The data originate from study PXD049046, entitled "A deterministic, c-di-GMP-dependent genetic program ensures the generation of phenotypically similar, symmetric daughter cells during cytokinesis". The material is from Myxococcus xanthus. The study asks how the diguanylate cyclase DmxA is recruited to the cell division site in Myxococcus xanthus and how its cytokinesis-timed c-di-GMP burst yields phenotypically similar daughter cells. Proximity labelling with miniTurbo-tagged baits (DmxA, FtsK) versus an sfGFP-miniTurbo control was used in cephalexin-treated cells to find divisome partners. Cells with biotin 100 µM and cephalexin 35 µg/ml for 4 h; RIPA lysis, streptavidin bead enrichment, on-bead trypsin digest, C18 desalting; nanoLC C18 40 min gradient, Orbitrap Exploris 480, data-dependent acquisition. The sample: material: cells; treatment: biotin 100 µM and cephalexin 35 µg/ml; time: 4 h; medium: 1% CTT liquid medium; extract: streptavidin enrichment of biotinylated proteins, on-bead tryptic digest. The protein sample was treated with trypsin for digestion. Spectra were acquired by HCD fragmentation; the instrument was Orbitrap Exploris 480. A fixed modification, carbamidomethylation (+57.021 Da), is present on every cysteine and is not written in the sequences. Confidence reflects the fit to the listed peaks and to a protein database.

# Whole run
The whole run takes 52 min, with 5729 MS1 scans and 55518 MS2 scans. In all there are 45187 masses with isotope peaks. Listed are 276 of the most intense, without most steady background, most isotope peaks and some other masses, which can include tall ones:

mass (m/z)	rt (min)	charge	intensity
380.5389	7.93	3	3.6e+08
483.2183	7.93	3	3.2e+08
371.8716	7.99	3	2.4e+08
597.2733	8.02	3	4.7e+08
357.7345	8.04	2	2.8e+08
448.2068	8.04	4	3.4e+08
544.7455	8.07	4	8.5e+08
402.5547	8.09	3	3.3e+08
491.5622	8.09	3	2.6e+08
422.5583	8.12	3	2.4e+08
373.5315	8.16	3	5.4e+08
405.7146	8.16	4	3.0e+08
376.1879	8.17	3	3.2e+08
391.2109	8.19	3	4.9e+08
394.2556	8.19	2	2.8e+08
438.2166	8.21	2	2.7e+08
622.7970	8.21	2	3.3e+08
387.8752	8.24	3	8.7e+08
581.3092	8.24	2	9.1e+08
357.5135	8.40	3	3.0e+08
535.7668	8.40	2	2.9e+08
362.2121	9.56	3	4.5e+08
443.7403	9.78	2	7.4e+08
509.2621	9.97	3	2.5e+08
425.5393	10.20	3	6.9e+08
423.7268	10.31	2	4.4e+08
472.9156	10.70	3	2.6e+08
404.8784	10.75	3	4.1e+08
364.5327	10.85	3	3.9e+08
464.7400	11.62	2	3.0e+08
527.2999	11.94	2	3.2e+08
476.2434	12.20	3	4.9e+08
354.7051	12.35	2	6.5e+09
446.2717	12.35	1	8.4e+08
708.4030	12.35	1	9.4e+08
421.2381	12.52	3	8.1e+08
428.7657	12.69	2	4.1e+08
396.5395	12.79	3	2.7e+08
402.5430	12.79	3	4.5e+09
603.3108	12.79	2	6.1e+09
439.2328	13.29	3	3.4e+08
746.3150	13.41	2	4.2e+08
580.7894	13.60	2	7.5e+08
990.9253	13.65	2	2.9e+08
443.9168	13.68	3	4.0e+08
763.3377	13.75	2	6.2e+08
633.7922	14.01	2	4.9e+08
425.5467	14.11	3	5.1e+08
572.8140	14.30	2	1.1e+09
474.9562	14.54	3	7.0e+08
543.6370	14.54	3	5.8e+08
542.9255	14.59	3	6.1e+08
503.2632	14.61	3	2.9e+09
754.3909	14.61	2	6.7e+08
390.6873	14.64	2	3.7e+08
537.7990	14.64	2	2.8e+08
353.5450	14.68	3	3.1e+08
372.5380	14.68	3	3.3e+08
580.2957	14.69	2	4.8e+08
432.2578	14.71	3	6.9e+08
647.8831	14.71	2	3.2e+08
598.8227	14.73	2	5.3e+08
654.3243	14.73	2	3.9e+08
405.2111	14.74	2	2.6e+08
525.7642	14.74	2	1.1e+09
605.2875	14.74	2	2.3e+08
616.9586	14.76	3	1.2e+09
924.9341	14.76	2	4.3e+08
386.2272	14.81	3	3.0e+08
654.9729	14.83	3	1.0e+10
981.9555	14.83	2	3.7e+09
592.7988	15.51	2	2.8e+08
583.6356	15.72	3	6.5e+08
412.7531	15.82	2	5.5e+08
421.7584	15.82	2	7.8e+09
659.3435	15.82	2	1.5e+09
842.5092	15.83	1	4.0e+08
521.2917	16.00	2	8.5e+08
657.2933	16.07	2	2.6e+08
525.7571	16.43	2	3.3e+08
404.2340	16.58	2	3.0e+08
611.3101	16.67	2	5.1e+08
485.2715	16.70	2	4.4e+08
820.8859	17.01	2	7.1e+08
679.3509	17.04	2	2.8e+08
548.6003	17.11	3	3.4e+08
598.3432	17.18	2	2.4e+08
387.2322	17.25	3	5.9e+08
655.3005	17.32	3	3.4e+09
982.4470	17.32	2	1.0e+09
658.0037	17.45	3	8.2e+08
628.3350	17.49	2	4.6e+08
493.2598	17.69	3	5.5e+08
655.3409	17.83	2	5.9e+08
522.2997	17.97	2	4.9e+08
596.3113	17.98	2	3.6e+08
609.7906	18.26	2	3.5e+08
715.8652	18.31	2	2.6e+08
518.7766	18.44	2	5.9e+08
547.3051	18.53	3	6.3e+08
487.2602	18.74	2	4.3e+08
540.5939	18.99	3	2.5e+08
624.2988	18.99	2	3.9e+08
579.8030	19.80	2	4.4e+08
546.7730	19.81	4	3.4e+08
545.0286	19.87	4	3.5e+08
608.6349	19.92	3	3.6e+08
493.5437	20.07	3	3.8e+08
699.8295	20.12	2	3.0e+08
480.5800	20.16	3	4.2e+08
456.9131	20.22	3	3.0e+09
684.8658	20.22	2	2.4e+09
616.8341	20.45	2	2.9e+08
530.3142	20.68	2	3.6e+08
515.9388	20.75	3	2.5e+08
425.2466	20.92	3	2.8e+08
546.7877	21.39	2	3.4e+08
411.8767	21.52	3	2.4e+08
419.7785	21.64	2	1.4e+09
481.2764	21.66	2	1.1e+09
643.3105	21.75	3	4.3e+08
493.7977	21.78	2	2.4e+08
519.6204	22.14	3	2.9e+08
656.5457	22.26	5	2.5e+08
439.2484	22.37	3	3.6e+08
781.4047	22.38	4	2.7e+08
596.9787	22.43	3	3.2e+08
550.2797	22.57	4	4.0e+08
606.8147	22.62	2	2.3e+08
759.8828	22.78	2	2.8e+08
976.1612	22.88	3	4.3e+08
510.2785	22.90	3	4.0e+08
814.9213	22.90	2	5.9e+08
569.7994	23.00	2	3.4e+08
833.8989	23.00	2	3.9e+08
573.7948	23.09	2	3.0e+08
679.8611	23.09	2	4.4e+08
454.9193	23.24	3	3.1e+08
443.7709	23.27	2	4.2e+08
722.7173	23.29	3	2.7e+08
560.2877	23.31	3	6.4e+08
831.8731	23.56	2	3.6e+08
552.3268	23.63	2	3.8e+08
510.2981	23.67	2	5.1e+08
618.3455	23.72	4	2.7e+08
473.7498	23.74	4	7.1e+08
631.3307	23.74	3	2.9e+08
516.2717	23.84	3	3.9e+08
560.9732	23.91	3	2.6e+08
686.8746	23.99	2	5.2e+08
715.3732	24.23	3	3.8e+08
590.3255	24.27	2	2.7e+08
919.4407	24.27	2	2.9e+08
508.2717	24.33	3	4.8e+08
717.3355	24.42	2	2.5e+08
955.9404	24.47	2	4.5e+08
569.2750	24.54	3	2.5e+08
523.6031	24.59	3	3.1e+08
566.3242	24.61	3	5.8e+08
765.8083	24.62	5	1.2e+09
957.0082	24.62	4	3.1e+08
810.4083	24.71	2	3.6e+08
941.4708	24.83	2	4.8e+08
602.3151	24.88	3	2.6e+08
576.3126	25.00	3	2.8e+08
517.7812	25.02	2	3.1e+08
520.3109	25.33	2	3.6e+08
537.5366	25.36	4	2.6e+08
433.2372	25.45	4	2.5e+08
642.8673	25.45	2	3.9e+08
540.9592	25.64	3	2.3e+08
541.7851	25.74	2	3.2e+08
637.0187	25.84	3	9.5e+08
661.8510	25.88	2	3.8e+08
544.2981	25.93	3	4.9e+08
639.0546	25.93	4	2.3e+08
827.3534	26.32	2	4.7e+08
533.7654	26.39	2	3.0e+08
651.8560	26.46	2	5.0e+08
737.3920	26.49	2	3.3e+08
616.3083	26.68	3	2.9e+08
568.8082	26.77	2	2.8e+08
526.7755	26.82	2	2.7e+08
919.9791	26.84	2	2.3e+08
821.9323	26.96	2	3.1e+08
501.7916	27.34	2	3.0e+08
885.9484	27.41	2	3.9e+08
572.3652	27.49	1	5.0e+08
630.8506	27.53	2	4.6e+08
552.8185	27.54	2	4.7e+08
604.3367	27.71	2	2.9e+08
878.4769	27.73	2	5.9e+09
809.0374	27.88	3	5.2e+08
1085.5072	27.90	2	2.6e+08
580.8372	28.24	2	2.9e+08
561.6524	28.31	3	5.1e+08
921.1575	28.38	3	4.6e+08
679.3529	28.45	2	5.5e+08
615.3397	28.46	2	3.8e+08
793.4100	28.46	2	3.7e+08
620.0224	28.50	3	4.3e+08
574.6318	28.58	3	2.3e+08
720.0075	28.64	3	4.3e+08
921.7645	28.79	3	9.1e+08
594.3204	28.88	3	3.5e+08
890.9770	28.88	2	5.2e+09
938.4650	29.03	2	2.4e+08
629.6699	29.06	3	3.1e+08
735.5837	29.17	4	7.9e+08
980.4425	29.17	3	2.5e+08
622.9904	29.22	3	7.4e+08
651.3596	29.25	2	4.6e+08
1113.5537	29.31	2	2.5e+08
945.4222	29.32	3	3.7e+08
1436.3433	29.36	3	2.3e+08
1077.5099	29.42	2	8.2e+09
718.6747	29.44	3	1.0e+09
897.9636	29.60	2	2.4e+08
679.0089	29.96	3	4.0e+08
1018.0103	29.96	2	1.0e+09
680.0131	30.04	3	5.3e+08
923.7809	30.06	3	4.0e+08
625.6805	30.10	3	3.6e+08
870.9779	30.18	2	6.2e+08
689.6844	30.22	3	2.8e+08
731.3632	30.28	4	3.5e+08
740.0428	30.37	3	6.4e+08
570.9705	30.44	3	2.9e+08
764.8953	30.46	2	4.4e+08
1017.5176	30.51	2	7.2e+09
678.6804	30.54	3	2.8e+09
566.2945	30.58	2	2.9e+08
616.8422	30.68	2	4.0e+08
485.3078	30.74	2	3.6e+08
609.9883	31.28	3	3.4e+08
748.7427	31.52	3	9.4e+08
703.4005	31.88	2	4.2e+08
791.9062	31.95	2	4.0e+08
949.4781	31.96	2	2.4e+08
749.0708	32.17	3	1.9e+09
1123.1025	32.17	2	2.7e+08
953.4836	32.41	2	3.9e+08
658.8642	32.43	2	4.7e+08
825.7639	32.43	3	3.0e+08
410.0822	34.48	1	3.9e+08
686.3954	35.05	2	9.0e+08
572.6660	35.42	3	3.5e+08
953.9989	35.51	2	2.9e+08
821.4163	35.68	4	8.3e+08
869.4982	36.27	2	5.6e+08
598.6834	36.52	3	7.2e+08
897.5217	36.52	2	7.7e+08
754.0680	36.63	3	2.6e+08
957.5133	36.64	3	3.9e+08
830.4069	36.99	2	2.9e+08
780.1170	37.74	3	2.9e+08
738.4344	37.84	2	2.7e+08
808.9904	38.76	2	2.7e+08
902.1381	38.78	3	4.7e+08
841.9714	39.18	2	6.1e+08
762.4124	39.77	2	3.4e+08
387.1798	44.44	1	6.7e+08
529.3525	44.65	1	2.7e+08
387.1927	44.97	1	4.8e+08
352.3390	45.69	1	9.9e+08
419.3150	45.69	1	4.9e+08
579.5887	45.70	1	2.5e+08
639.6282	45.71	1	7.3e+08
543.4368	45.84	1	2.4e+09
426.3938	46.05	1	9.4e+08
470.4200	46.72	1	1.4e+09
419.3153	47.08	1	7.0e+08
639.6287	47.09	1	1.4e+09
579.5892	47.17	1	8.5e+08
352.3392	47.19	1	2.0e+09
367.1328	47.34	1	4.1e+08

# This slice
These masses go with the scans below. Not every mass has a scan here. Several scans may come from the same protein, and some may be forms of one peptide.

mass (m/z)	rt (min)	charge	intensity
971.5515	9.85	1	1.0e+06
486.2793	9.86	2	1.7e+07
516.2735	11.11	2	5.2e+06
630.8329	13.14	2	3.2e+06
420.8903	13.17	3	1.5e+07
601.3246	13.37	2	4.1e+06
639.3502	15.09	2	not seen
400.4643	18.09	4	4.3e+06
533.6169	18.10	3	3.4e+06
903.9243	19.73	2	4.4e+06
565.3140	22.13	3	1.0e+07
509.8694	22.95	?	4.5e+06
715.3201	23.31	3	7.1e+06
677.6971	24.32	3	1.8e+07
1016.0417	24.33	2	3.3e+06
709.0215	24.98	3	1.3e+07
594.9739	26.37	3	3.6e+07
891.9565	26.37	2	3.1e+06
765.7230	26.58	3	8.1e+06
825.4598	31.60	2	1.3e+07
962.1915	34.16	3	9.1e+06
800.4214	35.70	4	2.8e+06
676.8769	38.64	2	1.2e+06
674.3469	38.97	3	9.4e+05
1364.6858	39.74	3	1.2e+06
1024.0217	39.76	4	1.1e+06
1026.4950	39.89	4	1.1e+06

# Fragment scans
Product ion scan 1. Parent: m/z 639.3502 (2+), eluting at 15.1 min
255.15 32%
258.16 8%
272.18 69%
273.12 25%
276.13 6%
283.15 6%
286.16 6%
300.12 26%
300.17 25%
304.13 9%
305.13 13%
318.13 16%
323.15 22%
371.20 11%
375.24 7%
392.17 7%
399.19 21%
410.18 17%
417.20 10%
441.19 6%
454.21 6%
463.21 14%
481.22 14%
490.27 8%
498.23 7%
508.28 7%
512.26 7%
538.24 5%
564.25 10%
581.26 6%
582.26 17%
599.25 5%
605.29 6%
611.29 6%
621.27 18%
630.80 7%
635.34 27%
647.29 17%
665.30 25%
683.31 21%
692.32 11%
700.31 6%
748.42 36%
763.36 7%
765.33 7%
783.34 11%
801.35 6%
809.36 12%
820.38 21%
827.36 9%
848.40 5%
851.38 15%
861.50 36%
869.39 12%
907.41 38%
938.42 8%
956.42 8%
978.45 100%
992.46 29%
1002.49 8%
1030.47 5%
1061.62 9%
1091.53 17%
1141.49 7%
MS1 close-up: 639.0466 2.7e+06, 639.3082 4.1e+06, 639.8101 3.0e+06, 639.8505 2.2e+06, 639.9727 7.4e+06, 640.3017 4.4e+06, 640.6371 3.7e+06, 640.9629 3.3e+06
Explained peaks:
y(8) 748.42
y(9) 861.50
y(7) 635.34
b(3)-H2O 300.12
b(4)-H2O 399.19
b(3) 318.13
b(4) 417.20
y(11) 1061.62
b(5)-H2O 512.26
Peptide: SETVIISTGATAK
Reliability: 0.90
Other contenders: nothing close
Source protein: Thioredoxin reductase (trxB, A0A7Y4IP31)

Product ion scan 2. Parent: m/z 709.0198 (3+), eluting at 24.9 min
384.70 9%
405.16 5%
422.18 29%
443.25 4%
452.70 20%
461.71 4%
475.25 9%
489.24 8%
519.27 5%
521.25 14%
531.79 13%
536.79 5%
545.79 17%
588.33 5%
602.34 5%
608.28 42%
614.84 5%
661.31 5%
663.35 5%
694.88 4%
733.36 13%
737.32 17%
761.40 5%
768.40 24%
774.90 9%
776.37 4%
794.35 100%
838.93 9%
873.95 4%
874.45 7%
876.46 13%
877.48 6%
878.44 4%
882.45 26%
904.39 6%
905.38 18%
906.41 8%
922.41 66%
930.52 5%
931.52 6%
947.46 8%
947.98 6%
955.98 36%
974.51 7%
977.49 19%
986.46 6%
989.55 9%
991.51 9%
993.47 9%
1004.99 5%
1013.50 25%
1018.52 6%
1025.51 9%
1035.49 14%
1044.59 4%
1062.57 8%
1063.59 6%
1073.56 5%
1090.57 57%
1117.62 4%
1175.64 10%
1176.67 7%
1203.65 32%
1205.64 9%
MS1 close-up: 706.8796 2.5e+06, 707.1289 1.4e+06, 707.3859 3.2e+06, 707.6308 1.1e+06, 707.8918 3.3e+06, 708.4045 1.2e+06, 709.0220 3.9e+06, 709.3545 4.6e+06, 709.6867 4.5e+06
Explained peaks:
y(7) 794.35
y(8) 922.41
b(9) 1090.57
y(5) 608.28
y(16)²⁺ 955.98
b(10) 1203.65
y(3) 422.18
y(15)²⁺ 882.45
y(17)²⁺ 1013.50
y(8)-H2O²⁺ 452.70
b(8) 977.49
y(8)-NH3 905.38
b(9)²⁺ 545.79
y(6) 737.32
y(9) 1035.49
y(4) 521.25
b(6) 733.36
y(13)²⁺ 774.90
y(14)²⁺ 838.93
b(8)²⁺ 489.24
y(16)-NH3²⁺ 947.46
y(8)-H2O 904.39
b(10)²⁺ 602.34
y(3)-NH3 405.16
int(FSQR) 519.27
y(17)-NH3²⁺ 1004.99
b(9)-H2O²⁺ 536.79
y(8)²⁺ 461.71
Peptide: VDFSQRPFLIQGESVSCR
Reliability: 0.99
Other contenders: nothing close
Source protein: Thioredoxin reductase (trxB, A0A7Y4IP31)

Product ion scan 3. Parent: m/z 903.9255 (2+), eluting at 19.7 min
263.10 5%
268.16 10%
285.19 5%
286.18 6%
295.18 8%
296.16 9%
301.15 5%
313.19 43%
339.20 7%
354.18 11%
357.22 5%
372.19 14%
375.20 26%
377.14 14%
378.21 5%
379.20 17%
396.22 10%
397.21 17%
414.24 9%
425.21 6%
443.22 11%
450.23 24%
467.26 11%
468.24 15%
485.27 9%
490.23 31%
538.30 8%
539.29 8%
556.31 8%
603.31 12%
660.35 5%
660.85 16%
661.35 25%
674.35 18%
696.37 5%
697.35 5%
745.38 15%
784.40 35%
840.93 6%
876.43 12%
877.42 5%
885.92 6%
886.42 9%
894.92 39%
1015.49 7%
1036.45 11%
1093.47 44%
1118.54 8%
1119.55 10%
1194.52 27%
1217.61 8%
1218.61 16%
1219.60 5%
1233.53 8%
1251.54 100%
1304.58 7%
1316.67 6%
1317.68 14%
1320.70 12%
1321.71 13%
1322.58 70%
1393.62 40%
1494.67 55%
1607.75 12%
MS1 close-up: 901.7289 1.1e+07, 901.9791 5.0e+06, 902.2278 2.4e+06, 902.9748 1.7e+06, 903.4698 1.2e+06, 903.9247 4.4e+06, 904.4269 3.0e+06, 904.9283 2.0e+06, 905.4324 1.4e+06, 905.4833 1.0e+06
Explained peaks:
y(12) 1251.54
y(13) 1322.58
y(15) 1494.67
y(10) 1093.47
b(3) 313.19
y(14) 1393.62
prec-H2O²⁺ 894.92
y(4) 490.23
y(11) 1194.52
y(3) 375.20
y(6) 674.35
b(4)-NH3 397.21
b(5)-NH3 468.24
y(7) 745.38
y(8) 876.43
y(16) 1607.75
y(5) 603.31
y(9) 1036.45
b(5)-H2O 467.26
int(AIT-H2O) 268.16
b(4)-H2O 396.22
b(3)-NH3 296.16
b(5) 485.27
b(4) 414.24
b(6) 556.31
b(3)-H2O 295.18
y(12)-H2O 1233.53
b(6)-H2O 538.30
b(6)-NH3 539.29
y(13)-H2O 1304.58
int(AIT) 286.18
int(AITA) 357.22
a(3) 285.19
int(TAAG) 301.15
b(8)-H2O 696.37
b(8)-NH3 697.35
Peptide: QAITAAGTGCMAAIDAER
Reliability: 0.99
Other contenders: nothing close
Source protein: Thioredoxin reductase (trxB, A0A7Y4IP31)

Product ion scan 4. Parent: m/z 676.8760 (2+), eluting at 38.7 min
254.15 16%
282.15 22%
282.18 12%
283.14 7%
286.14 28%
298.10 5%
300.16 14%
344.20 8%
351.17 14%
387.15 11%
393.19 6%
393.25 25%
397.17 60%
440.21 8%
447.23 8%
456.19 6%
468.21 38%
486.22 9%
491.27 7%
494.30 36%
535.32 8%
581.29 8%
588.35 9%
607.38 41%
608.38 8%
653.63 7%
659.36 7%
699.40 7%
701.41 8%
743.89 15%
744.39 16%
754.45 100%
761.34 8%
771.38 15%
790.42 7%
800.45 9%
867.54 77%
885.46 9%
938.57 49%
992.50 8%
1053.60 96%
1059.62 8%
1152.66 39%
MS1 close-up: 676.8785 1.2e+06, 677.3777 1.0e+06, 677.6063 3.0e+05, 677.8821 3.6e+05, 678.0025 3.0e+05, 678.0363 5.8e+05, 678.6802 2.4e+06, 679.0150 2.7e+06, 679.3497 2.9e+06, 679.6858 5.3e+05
Explained peaks:
y(6) 754.45
y(9) 1053.60
y(7) 867.54
b(4)-H2O 397.17
y(8) 938.57
y(5) 607.38
y(10) 1152.66
b(5)-H2O 468.21
y(4) 494.30
int(AVD) 286.14
y(3) 393.25
b(3)-H2O 282.15
b(3) 300.16
b(5) 486.22
b(6)-H2O 581.29
Peptide: EAVDALFLTFVK
Reliability: 0.99
Other contenders: nothing close
Source protein: Uncharacterized protein (BHS09_09500, A0AAE6KRF7)

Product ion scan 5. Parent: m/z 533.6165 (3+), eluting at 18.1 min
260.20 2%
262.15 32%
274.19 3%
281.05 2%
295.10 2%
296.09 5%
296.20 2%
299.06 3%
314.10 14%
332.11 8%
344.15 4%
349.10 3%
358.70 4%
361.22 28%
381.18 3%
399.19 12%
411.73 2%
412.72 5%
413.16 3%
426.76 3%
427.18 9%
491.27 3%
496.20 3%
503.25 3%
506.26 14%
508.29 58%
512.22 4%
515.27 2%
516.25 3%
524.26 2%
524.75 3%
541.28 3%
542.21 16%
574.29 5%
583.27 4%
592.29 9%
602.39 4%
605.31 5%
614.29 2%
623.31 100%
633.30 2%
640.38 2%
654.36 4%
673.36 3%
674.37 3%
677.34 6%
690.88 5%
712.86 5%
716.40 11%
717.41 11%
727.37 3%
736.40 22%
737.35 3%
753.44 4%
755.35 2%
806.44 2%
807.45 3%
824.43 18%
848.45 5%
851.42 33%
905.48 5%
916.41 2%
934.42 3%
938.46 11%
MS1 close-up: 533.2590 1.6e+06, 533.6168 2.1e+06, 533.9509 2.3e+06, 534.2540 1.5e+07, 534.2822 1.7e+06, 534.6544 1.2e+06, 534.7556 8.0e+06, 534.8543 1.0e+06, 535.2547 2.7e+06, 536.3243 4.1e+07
Explained peaks:
y(4) 506.26
y(6) 716.40
y(13)²⁺ 690.88
b(6) 583.27
b(5) 512.22
y(6)²⁺ 358.70
b(4) 413.16
b(8)-H2O 737.35
b(8) 755.35
Peptide: SMGHVAATKPLPFDK
Reliability: 0.90
Other contenders: nothing close
Source protein: DUF2169 domain-containing protein (MXAN_7132, Q1CWH8)
Likely also present: ESDLDFVSR (2+), giving y(2) 262.15, b(3) 332.11, y(3) 361.22, y(4) 508.29, y(5) 623.31, y(6) 736.40, y(7) 851.42, y(8) 938.46

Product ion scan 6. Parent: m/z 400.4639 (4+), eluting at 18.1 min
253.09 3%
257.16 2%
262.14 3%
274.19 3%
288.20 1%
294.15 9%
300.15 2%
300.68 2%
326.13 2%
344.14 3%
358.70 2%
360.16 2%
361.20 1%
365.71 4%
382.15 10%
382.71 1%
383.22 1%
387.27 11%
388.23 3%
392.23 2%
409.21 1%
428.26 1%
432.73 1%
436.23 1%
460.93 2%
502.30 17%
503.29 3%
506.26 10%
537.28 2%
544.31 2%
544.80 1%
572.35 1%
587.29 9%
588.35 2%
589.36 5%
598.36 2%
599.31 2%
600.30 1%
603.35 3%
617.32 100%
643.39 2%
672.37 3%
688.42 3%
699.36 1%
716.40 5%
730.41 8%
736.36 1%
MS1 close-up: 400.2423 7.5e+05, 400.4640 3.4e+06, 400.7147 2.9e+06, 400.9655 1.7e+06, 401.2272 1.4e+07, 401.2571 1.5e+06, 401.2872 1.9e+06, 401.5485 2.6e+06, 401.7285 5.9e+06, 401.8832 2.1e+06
Same neutral mass as scan 5, in a different charge state and at about the same time. The peaks in common include that scan's y(4), y(6) and y(6)²⁺.
Explained peaks:
y(4) 506.26
y(6) 716.40
y(2) 262.14
y(13)³⁺ 460.93
y(6)²⁺ 358.70
y(10)²⁺ 544.31
y(3) 409.21
Peptide: SMGHVAATKPLPFDK
Reliability: 0.90
Other contenders: nothing close
Source protein: DUF2169 domain-containing protein (MXAN_7132, Q1CWH8)
Likely also present: ALDDLVR (2+), giving y(2) 274.19, b(3) 300.15, y(3) 387.27, y(4) 502.30, y(5) 617.32, y(6) 730.41

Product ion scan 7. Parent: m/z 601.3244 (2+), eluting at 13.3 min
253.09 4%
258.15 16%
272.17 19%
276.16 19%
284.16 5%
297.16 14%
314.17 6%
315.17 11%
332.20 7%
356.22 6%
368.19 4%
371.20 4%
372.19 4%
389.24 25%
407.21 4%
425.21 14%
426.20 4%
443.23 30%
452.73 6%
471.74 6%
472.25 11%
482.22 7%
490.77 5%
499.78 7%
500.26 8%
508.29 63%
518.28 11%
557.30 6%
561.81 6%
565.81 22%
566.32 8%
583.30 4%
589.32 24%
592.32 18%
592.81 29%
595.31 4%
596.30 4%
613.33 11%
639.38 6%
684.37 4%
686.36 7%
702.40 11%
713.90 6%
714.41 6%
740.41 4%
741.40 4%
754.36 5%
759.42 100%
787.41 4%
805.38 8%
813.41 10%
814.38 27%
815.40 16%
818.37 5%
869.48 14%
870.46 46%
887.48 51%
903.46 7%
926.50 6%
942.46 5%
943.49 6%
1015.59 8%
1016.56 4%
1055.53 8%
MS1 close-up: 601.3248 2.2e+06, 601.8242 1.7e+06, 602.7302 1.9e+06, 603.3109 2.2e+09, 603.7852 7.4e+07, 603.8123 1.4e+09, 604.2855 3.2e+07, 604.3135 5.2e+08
Explained peaks: no assignments
Peptide: unidentified

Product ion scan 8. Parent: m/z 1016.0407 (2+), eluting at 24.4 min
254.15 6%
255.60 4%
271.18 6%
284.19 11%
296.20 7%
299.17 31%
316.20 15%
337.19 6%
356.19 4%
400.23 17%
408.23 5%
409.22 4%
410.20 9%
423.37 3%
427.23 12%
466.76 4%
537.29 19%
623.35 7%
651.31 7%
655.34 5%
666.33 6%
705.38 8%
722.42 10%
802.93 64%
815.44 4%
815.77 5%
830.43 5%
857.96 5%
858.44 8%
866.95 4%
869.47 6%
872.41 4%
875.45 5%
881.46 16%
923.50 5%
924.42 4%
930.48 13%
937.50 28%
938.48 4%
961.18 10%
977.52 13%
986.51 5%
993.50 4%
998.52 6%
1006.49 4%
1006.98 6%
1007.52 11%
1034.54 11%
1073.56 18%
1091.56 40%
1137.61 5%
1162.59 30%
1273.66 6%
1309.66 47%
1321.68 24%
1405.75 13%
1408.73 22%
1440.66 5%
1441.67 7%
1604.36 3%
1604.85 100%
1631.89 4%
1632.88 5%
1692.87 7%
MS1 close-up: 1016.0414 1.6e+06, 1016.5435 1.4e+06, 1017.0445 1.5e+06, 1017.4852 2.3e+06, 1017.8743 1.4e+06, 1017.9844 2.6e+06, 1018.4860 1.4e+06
Explained peaks:
y(15) 1604.85
y(15)²⁺ 802.93
y(12) 1309.66
y(10) 1091.56
b(3) 299.17
y(11) 1162.59
y(13) 1408.73
y(4) 537.29
y(10)-H2O 1073.56
y(3) 400.23
y(8) 977.52
b(4) 427.23
prec-NH3²⁺ 1007.52
y(9) 1034.54
b(7) 722.42
b(4)-NH3 410.20
y(16)-NH3²⁺ 858.44
b(7)-NH3 705.38
int(PVV) 296.20
b(6) 623.35
a(3) 271.18
y(5) 666.33
b(8) 869.47
y(16)-H2O²⁺ 857.96
y(12)²⁺ 655.34
y(17)²⁺ 923.50
y(16)²⁺ 866.95
b(4)-H2O 409.22
int(NLQ) 356.19
Peptide: ANLQPVVFAGGPTLEHPQR
Reliability: 0.99
Other contenders: nothing close
Source protein: Thioredoxin reductase (trxB, A0A7Y4IP31)

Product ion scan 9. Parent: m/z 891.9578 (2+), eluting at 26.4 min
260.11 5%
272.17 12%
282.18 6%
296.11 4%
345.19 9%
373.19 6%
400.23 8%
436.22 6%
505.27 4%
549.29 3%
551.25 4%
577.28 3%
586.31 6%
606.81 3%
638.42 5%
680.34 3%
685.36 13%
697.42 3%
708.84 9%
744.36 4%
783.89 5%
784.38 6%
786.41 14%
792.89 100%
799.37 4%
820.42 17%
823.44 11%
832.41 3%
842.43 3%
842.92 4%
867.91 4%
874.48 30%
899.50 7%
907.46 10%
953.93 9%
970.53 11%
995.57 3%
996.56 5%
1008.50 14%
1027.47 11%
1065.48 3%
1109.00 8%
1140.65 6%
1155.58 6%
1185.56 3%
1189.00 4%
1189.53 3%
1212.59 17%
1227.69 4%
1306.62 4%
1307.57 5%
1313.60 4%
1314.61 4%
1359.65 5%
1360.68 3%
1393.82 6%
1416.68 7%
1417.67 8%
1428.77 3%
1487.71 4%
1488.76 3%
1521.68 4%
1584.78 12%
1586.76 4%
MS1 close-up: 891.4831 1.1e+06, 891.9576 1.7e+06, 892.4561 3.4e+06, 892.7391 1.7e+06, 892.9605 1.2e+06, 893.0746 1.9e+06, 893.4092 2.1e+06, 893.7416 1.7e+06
Explained peaks:
y(14)²⁺ 792.89
y(10) 1212.59
y(6) 820.42
y(8) 1008.50
y(14) 1584.78
y(2) 272.17
y(7) 907.46
y(12)²⁺ 708.84
y(3) 400.23
y(12) 1416.68
y(9) 1155.58
y(14)-NH3²⁺ 784.38
y(4) 586.31
y(14)-H2O²⁺ 783.89
y(11) 1359.65
y(13) 1487.71
y(13)²⁺ 744.36
y(10)²⁺ 606.81
y(15)²⁺ 842.43
y(11)²⁺ 680.34
int(PAGFGF) 577.28
Peptide: VVPAGFGFTSPHWQPR
Reliability: 0.99
Other contenders: nothing close
Source protein: DUF2169 domain-containing protein (MXAN_7132, Q1CWH8)

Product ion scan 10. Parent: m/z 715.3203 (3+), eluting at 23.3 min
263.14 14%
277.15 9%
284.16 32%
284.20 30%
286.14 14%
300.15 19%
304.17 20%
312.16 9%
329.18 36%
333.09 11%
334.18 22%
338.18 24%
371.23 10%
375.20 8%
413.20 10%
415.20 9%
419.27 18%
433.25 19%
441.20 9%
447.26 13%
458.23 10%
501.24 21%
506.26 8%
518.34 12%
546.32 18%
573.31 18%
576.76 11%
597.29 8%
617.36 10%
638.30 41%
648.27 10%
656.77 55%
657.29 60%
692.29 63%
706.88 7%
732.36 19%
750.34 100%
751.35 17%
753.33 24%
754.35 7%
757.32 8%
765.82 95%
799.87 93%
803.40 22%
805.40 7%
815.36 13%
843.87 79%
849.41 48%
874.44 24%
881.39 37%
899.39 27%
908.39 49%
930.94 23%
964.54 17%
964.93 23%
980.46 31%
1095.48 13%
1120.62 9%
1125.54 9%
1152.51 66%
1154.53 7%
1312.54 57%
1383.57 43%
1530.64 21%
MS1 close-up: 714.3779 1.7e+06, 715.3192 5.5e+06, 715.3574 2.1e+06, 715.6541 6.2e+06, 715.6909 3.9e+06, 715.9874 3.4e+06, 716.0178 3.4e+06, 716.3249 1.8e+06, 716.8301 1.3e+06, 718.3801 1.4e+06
Explained peaks:
y(12)²⁺ 765.82
y(14)²⁺ 843.87
y(9) 1152.51
y(11)²⁺ 692.29
y(10) 1312.54
y(10)²⁺ 656.77
y(15)²⁺ 908.39
y(11) 1383.57
y(4) 638.30
y(6) 881.39
b(3) 329.18
y(7) 980.46
y(15)-H2O²⁺ 899.39
y(5) 753.33
y(2) 338.18
y(16)²⁺ 964.93
y(12) 1530.64
int(GVF) 304.17
int(IEG) 300.15
int(EGV) 286.14
y(8) 1095.48
y(13)²⁺ 815.36
y(9)²⁺ 576.76
int(CGD) 333.09
b(4) 458.23
y(6)²⁺ 441.20
b(3)-NH3 312.16
int(GVFA) 375.20
Peptide: TNIEGVFACGDVQDHYYR
Reliability: 0.99
Other contenders: nothing close
Source protein: Thioredoxin reductase (trxB, A0A7Y4IP31)

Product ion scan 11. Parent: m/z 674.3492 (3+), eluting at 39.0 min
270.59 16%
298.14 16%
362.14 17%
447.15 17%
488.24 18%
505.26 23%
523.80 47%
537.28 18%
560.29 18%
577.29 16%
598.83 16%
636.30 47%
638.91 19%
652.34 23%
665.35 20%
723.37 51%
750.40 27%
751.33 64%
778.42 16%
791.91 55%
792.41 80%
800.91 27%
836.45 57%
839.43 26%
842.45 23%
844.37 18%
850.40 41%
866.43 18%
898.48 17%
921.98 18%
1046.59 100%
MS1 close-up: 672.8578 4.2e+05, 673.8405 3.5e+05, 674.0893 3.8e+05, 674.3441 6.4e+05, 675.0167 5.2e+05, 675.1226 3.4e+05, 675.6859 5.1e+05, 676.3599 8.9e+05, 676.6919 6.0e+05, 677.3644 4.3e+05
Explained peaks:
y(10) 1046.59
y(8) 836.45
y(7) 723.37
y(10)²⁺ 523.80
y(6) 652.34
b(5) 488.24
b(3)-H2O 298.14
Peptide: DVTATVDCIPLIASSIMSK
Reliability: 0.90
Other contenders: nothing close
Source protein: thymidine phosphorylase (BHS09_28580, A0AAE6G4Q5)

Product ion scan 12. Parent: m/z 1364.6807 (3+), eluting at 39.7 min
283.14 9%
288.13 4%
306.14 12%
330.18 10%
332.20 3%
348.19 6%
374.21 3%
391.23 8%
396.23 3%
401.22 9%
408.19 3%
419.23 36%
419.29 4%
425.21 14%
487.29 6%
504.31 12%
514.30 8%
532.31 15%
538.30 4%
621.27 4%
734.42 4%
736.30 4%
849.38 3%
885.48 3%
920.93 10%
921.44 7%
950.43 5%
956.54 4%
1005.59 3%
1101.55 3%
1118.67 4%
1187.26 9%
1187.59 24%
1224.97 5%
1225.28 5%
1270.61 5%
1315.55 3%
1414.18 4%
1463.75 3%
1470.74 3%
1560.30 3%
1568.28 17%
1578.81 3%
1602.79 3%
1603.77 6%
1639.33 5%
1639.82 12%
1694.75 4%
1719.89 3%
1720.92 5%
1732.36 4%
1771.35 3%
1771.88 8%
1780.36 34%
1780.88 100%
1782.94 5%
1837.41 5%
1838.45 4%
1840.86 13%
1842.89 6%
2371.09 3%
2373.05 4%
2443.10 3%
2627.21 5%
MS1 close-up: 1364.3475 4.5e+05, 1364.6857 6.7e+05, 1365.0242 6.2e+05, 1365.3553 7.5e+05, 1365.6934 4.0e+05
Explained peaks:
y(35)²⁺ 1780.88
b(4) 419.23
y(30)²⁺ 1568.28
b(5) 532.31
y(16) 1840.86
int(SFA) 306.14
y(32)²⁺ iso1 1639.82
a(5) 504.31
b(3)-H2O 330.18
y(16)²⁺ 920.93
b(4)-H2O 401.22
b(5)-H2O 514.30
a(4) 391.23
y(35)-H2O²⁺ 1771.88
y(31)²⁺ 1603.77
b(3) 348.19
y(8) 950.43
y(32)²⁺ 1639.33
y(36)²⁺ 1837.41
y(34)²⁺ 1732.36
int(SFA-H2O) 288.13
y(5) 621.27
y(6) 736.30
y(7) 849.38
y(22) 2371.09
int(FAL) 332.20
Peptide: LSFALPGQ[Deamidated]AAPIVTVALAGGEDATPPMHLDTVTLDTDEEK
Reliability: 0.25
Other contenders: LSFALPGQAAPIVTVALAGGEDATPPMHLDTVTLDTDEEK isolated at M+1 (0.10); none of these (0.65)
A deamidated peptide is hard to tell from a heavier isotope of the unmodified one.
Source protein: DUF2169 domain-containing protein (MXAN_7132, Q1CWH8), if the peptide is right

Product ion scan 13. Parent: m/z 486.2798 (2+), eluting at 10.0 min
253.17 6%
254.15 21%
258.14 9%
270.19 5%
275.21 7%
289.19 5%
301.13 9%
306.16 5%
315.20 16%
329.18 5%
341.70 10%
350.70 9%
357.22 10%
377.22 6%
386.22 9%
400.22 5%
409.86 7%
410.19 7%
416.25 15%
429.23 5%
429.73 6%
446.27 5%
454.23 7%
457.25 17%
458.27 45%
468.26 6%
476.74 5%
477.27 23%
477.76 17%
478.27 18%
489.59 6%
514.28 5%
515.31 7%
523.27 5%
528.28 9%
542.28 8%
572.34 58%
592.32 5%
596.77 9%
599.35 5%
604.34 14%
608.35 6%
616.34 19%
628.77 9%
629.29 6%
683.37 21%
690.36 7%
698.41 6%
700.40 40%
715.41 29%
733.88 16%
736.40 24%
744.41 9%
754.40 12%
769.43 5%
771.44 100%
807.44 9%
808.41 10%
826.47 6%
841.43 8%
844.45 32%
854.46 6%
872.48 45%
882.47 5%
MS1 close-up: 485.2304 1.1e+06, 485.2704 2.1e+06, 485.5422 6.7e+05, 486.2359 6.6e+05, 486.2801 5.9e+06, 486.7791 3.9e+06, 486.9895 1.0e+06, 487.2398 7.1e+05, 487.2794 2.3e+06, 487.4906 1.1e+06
Explained peaks:
y(8) 771.44
y(6) 572.34
y(9) 872.48
y(7) 700.40
prec-H2O²⁺ 477.27
y(7)-NH3 683.37
b(3)-H2O 254.15
y(3) 315.20
y(4) 416.25
y(7)-H2O²⁺ 341.70
b(9)-H2O 807.44
int(GVT) 258.14
y(7)²⁺ 350.70
y(8)²⁺ 386.22
y(8)-H2O²⁺ 377.22
y(9)-H2O 854.46
b(4) 400.22
int(GVTA) 329.18
Peptide: VTAQGVTAPK
Reliability: 0.99
Other contenders: nothing close
Source protein: DUF2169 domain-containing protein (MXAN_7132, Q1CWH8)

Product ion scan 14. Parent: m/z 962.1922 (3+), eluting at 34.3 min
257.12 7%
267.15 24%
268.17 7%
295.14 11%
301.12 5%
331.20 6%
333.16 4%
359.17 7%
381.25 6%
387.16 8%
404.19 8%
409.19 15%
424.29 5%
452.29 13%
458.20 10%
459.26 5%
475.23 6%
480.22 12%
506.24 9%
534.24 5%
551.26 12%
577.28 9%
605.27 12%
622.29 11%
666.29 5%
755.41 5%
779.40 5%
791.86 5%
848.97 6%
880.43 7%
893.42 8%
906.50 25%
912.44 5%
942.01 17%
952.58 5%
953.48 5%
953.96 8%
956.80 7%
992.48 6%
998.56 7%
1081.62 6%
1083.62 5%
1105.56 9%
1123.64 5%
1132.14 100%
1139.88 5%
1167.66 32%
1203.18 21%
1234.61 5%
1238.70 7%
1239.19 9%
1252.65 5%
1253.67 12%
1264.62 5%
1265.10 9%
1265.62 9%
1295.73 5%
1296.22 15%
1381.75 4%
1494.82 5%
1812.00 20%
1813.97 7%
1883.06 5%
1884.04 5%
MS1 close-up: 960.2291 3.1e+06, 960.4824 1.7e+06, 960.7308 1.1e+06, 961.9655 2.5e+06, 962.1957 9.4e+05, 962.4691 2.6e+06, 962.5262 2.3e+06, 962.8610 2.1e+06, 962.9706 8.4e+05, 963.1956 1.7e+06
Explained peaks:
y(23)²⁺ 1132.14
y(24)²⁺ 1167.66
y(18)²⁺ 906.50
a(2) 267.15
y(25)²⁺ 1203.18
y(18) 1812.00
y(19)²⁺ 942.01
y(27)²⁺ iso1 1296.22
b(3) 409.19
int(PGLIA) 452.29
b(4) 480.22
y(13) 1253.67
b(5) 551.26
b(6)-NH3 605.27
b(2) 295.14
b(6) 622.29
int(FNAA) 404.19
int(NAA) 257.12
int(PGL) 268.17
y(26)²⁺ 1238.70
y(20)²⁺ 998.56
int(PGLI) 381.25
y(3) 331.20
y(11) 1081.62
y(17)-H2O²⁺ 848.97
b(5)-NH3 534.24
y(10) 952.58
y(27)²⁺ 1295.73
y(5) 459.26
y(19) 1883.06
y(22)²⁺ 1083.62
y(23)-NH3²⁺ 1123.64
int(FNA) 333.16
y(14) 1381.75
Peptide: FFNAAAPGLIAPGYLKGDEPVIIAGASPK
Reliability: 0.99
Other contenders: nothing close
Source protein: DUF2169 domain-containing protein (MXAN_7132, Q1CWH8)

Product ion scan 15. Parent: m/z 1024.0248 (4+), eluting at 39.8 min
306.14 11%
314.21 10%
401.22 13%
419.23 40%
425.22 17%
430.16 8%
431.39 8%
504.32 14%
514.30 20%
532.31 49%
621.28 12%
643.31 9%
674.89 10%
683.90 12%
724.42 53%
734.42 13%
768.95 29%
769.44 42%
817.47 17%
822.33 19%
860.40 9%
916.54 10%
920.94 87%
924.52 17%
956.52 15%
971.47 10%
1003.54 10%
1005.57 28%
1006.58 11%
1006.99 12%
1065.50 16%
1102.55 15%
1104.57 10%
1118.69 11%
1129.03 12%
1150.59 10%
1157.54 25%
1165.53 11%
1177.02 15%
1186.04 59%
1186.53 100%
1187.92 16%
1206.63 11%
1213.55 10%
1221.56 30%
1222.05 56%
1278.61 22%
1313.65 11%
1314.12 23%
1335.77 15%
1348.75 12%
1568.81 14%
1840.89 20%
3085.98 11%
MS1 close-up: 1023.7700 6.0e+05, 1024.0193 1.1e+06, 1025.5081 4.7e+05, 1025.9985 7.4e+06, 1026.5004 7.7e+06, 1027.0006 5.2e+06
Explained peaks:
y(16)²⁺ 920.94
y(22)²⁺ 1186.04
b(5) 532.31
b(4) 419.23
y(23)²⁺ 1221.56
y(21)²⁺ 1157.54
y(16) 1840.89
b(5)-H2O 514.30
int(PGQAA) 425.22
y(22)-H2O²⁺ 1177.02
b(10) 956.52
b(4)-H2O 401.22
y(20)²⁺ 1129.03
y(5) 621.28
y(18)²⁺ 1006.99
b(14)-H2O 1348.75
int(IVT) 314.21
y(17)²⁺ 971.47
Peptide: LSFALPGQAAPIVTVALAGGEDATPPMHLDTVTLDTDEEK isolated at M+2
Reliability: 0.90
Other contenders: nothing close
Source protein: DUF2169 domain-containing protein (MXAN_7132, Q1CWH8)

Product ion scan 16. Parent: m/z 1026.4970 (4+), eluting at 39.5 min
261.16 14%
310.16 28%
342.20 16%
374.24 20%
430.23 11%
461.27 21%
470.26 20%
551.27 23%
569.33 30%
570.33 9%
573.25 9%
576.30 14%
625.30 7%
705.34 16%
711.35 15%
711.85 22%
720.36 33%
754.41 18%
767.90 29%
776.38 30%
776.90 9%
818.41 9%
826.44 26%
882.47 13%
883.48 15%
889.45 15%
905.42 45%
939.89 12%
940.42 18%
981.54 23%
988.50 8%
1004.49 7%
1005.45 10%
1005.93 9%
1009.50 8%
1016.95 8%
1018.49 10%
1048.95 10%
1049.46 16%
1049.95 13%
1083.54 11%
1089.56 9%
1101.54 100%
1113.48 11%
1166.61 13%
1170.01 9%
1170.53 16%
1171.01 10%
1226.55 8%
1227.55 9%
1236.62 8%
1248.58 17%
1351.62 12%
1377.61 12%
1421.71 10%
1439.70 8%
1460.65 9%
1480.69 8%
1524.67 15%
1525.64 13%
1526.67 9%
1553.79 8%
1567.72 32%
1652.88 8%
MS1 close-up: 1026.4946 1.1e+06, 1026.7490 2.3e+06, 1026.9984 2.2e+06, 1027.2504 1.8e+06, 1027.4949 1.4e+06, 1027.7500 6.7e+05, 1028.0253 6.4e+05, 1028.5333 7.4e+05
Explained peaks: no assignments
Peptide: unidentified

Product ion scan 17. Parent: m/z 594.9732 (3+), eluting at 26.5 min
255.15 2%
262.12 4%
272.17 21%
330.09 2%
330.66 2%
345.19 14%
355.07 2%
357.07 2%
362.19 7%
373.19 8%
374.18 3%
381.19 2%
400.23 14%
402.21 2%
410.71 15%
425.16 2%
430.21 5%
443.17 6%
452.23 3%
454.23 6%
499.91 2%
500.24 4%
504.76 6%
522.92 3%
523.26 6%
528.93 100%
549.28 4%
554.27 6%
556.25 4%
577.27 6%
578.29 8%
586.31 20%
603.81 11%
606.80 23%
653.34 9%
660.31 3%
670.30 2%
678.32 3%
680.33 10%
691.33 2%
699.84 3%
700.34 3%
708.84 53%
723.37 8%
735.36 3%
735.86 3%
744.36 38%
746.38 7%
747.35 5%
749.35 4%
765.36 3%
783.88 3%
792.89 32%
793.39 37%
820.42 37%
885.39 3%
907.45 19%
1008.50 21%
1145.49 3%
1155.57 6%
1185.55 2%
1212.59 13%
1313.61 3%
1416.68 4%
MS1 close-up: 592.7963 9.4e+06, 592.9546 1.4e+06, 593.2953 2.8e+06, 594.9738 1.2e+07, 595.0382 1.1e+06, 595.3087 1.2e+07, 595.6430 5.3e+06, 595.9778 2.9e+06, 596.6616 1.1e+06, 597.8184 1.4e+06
Same neutral mass as scan 9, at another charge and at about the same time. The peaks in common include that scan's y(9), y(10), y(10)²⁺, y(11)²⁺, y(12), y(12)²⁺, y(13)²⁺ and y(14)²⁺.
Explained peaks:
y(14)³⁺ 528.93
y(12)²⁺ 708.84
y(13)²⁺ 744.36
y(6) 820.42
y(14)²⁺ iso1 793.39
y(14)²⁺ 792.89
y(10)²⁺ 606.80
y(2) 272.17
y(8) 1008.50
y(4) 586.31
y(7) 907.45
y(6)²⁺ 410.71
y(3) 400.23
y(10) 1212.59
y(11)²⁺ 680.33
y(5) 723.37
y(9)²⁺ 578.29
int(PAGF) 373.19
y(5)²⁺ 362.19
y(8)²⁺ 504.76
y(9) 1155.57
int(PAGFGF) 577.27
y(7)²⁺ 454.23
int(PAGFG) 430.21
int(GFG) 262.12
y(12) 1416.68
y(14)-H2O²⁺ 783.88
y(13)-H2O²⁺ iso1 735.86
y(12)-H2O²⁺ iso1 700.34
y(13)-H2O²⁺ 735.36
y(12)-H2O²⁺ 699.84
y(2)-NH3 255.15
Peptide: VVPAGFGFTSPHWQPR
Reliability: 0.99
Other contenders: nothing close
Source protein: DUF2169 domain-containing protein (MXAN_7132, Q1CWH8)

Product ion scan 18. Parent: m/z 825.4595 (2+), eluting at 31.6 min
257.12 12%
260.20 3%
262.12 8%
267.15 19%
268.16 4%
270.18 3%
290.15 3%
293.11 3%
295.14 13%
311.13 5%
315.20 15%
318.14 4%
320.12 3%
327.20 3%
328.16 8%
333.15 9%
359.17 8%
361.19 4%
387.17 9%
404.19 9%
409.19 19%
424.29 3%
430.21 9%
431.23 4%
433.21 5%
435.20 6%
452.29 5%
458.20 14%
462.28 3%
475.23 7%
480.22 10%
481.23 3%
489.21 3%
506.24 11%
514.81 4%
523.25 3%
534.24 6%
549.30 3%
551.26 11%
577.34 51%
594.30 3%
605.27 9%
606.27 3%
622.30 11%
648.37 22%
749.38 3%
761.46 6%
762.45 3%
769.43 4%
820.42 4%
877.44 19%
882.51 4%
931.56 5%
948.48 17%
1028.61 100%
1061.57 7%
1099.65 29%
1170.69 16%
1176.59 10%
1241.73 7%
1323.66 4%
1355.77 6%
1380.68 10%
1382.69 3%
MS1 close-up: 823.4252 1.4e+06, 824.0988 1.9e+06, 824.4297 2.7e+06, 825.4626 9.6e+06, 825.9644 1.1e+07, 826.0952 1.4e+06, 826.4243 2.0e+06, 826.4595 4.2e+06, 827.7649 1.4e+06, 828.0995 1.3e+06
Compared with scan 14, the neutral mass is about 1234.65 Da lighter. The peaks in common include that scan's b(2), b(3), b(5) and b(6). Shifted by that mass, divided by the ion's charge: that scan's y(23)²⁺ to 514.81 (y(10)²⁺ here).
Explained peaks:
y(10) 1028.61
y(11) 1099.65
y(6) 648.37
b(3) 409.19
a(2) 267.15
y(12) 1170.69
b(2) 295.14
int(NAA) 257.12
b(6) 622.30
b(5) 551.26
int(FNAA) 404.19
b(6)-NH3 605.27
int(FNA) 333.15
int(NAAA) 328.16
int(FN) 262.12
y(13) 1241.73
y(7) 761.46
b(5)-NH3 534.24
y(14) 1355.77
y(9) 931.56
y(10)²⁺ 514.81
int(PGY) 318.14
a(6) 594.30
y(2) 260.20
Peptide: FFNAAAPGLIAPGYLK
Reliability: 0.99
Other contenders: nothing close
Source protein: DUF2169 domain-containing protein (MXAN_7132, Q1CWH8)
Likely also present: GVIGFDLAGAEASFPAK (2+), giving b(3) 270.18, y(3) 315.20, b(4) 327.20, y(7) 749.38, y(8) 820.42, y(9) 877.44, y(10) 948.48, y(11) 1061.57, y(12) 1176.59, y(13) 1323.66, y(14) 1380.68

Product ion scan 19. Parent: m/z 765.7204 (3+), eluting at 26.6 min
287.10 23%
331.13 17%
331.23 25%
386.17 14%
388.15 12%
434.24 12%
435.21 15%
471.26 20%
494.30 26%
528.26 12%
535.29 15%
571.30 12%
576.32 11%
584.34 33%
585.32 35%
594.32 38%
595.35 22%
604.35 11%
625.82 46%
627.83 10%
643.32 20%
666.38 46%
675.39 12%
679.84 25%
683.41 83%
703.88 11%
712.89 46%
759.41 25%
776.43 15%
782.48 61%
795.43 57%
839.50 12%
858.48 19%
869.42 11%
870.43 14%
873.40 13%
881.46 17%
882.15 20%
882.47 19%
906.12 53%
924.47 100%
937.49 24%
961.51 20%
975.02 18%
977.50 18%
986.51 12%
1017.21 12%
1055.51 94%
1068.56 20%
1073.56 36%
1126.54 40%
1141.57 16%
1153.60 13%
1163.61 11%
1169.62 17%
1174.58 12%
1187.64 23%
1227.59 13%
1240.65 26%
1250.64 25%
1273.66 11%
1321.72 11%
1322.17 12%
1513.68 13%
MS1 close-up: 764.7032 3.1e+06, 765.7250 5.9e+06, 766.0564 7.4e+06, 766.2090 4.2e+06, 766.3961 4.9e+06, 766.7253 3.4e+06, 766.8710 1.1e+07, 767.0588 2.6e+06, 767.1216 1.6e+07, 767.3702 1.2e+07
Explained peaks:
y(8) 924.47
y(9) 1055.51
b(6) 683.41
b(7) 782.48
y(7) 795.43
y(6) 666.38
y(10) 1126.54
b(12)²⁺ 585.32
b(5) 584.34
b(13) 1240.65
y(4) 494.30
y(3) 331.23
int(GGGD) 287.10
y(5) 595.35
b(11) 1068.56
b(4) 471.26
int(GGDT) 331.13
b(12) 1169.62
y(15) 1513.68
y(11) 1227.59
y(9)²⁺ 528.26
b(8) 839.50
b(12)-H2O²⁺ 576.32
Peptide: KQDVLVVGGGDTAMEEATYLAK
Reliability: 0.99
Other contenders: nothing close
Source protein: Thioredoxin reductase (trxB, A0A7Y4IP31)
Likely also present: VAAPPPAATPAAPAPAAEKPVEKPGHQVTSPFVGTFYR (5+), giving b(7) 604.35, y(5) 643.32, b(8) 675.39, b(9) 776.43, y(8) 986.51, y(10) 1174.58, y(11) 1273.66

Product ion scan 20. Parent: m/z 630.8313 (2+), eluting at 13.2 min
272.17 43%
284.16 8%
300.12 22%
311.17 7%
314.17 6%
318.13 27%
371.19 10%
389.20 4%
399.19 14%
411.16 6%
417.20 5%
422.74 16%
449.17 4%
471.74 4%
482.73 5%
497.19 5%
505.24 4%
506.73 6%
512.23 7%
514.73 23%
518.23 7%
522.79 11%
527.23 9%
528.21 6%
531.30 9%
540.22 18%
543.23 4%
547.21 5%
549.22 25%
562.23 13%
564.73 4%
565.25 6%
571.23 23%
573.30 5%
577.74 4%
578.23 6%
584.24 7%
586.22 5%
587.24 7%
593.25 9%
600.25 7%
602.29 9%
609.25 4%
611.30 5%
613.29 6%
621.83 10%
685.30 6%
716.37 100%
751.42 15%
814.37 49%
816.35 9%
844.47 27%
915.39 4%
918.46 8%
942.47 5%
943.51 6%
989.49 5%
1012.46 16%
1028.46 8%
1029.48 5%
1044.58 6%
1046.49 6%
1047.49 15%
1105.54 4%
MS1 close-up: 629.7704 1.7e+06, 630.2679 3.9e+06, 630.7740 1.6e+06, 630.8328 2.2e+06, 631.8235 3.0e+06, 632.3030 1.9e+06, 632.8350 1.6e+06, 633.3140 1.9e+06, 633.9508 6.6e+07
Explained peaks:
y(6) 716.37
y(2) 272.17
b(3) 318.13
y(7) 844.47
b(3)-H2O 300.12
y(7)²⁺ 422.74
b(4)-H2O 399.19
y(9)²⁺ 522.79
prec-H2O²⁺ 621.83
y(5)-NH3 602.29
y(9) 1044.58
b(9) 989.49
b(4) 417.20
a(4) 389.20
Peptide: TDTVKPAFEPR
Reliability: 0.99
Other contenders: nothing close
Source protein: DUF2169 domain-containing protein (MXAN_7132, Q1CWH8)

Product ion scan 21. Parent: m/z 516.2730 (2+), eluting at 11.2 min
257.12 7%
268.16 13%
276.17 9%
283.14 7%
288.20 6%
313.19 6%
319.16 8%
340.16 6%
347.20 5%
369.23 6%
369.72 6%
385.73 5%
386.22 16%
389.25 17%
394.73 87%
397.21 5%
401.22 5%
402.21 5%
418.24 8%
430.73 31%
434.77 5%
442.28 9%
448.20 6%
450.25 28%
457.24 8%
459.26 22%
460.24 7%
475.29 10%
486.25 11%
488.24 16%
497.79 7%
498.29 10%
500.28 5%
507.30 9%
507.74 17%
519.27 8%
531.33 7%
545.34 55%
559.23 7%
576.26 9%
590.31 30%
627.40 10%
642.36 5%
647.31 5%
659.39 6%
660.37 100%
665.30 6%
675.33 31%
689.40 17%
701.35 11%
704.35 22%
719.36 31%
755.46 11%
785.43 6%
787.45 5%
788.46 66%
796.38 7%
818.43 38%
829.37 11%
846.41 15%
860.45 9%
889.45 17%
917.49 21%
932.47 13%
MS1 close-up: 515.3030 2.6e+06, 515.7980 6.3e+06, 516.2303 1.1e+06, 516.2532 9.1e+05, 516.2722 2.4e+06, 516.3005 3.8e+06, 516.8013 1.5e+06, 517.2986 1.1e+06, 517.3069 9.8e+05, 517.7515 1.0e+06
Explained peaks: no assignments
Peptide: unidentified

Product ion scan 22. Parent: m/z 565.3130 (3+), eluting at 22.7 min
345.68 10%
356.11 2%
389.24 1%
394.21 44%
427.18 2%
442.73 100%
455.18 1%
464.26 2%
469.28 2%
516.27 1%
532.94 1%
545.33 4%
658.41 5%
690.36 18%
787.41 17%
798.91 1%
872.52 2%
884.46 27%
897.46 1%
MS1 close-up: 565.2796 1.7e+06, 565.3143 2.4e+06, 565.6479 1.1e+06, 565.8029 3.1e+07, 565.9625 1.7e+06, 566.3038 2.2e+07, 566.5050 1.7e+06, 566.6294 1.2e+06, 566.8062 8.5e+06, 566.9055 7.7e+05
Explained peaks:
y(4) 469.28
y(8) 897.46
Peptide: LATDVALIGHAYPPQK
Reliability: 0.60
Other contenders: none of these (0.40)
Source protein: DUF2169 domain-containing protein (MXAN_7132, Q1CWH8), if the peptide is right
Likely also present: VFPPPEAFAR (2+), giving y(4) 464.26, y(6) 690.36, y(7) 787.41, y(8) 884.46

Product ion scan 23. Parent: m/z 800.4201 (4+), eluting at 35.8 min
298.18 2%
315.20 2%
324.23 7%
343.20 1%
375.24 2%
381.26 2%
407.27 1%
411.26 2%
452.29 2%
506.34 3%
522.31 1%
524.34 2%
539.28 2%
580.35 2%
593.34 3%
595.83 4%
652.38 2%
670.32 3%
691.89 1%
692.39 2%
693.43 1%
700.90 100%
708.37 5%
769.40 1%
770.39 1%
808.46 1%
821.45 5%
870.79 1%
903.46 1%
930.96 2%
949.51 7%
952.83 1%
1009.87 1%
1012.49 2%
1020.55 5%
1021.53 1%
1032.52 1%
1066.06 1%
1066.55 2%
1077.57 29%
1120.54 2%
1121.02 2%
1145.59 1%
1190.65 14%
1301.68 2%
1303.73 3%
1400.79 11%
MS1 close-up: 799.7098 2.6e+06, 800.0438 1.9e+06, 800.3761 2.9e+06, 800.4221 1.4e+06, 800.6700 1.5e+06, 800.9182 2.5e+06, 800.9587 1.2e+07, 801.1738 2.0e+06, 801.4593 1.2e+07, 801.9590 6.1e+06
Explained peaks:
b(18)²⁺ 949.51
a(4) 315.20
y(12) 1301.68
y(26)³⁺ 952.83
y(9) 1032.52
y(10) 1145.59
y(19)²⁺ 1066.06
y(24)³⁺ 870.79
b(4) 343.20
y(8) 903.46
Peptide: ATGLFVAIGHTPNTELFQGVLETHQGGYLK
Reliability: 0.60
Other contenders: none of these (0.40)
Source protein: Thioredoxin reductase (trxB, A0A7Y4IP31), if the peptide is right
Likely also present: TVPLLGAQLDAFSLR (2+), giving b(3) 298.18, y(3) 375.24, b(4) 411.26, y(4) 522.31, b(5) 524.34, y(5) 593.34, y(6) 708.37, y(7) 821.45, y(9) 1020.55, y(10) 1077.57, y(11) 1190.65, y(13) 1400.79

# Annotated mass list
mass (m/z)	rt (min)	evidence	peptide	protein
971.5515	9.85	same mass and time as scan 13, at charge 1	VTAQGVTAPK	DUF2169 domain-containing protein (Q1CWH8)
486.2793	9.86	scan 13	VTAQGVTAPK	DUF2169 domain-containing protein (Q1CWH8)
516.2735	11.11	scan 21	unlabelled	-
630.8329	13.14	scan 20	TDTVKPAFEPR	DUF2169 domain-containing protein (Q1CWH8)
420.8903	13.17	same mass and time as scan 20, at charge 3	TDTVKPAFEPR	DUF2169 domain-containing protein (Q1CWH8)
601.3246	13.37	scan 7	unlabelled	-
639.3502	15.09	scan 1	SETVIISTGATAK	trxB
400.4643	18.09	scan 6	SMGHVAATKPLPFDK	DUF2169 domain-containing protein (Q1CWH8)
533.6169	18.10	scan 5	SMGHVAATKPLPFDK	DUF2169 domain-containing protein (Q1CWH8)
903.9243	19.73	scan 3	QAITAAGTGCMAAIDAER	trxB
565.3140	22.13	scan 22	LATDVALIGHAYPPQK (uncertain)	DUF2169 domain-containing protein (Q1CWH8), if the peptide is right
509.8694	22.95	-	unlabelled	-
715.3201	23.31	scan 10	TNIEGVFACGDVQDHYYR	trxB
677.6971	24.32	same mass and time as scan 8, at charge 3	ANLQPVVFAGGPTLEHPQR	trxB
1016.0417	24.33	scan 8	ANLQPVVFAGGPTLEHPQR	trxB
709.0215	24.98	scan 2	VDFSQRPFLIQGESVSCR	trxB
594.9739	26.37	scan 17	VVPAGFGFTSPHWQPR	DUF2169 domain-containing protein (Q1CWH8)
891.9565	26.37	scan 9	VVPAGFGFTSPHWQPR	DUF2169 domain-containing protein (Q1CWH8)
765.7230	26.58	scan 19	KQDVLVVGGGDTAMEEATYLAK	trxB
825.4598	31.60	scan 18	FFNAAAPGLIAPGYLK	DUF2169 domain-containing protein (Q1CWH8)
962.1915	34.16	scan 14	FFNAAAPGLIAPGYLKGDEPVIIAGASPK	DUF2169 domain-containing protein (Q1CWH8)
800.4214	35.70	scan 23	ATGLFVAIGHTPNTELFQGVLETHQGGYLK (uncertain)	trxB, if the peptide is right
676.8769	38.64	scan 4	EAVDALFLTFVK	Uncharacterized protein (A0AAE6KRF7)
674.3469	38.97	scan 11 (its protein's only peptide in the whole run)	DVTATVDCIPLIASSIMSK	thymidine phosphorylase (A0AAE6G4Q5) (rests on one peptide)
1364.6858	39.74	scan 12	LSFALPGQ[Deamidated]AAPIVTVALAGGEDATPPMHLDTVTLDTDEEK (only a guess)	DUF2169 domain-containing protein (Q1CWH8), if the peptide is right
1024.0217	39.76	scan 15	LSFALPGQAAPIVTVALAGGEDATPPMHLDTVTLDTDEEK isolated at M+2	DUF2169 domain-containing protein (Q1CWH8)
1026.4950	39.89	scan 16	unlabelled	-

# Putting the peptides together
- Scans 1, 2, 3, 8, 10 and 19: 6 peptides of Thioredoxin reductase (trxB, A0A7Y4IP31). These scans cover residues 28-46, 96-126, 154-175 and 278-313 of its 320 residues. Scan 23 may belong here too.
- Scans 5, 6, 9, 13, 14, 15, 17, 18 and 20: 7 peptides of DUF2169 domain-containing protein (MXAN_7132, Q1CWH8). These scans cover residues 133-147, 162-172, 210-225, 252-280, 283-322 and 345-354 of its 356 residues. Scans 12 and 22 may belong here too.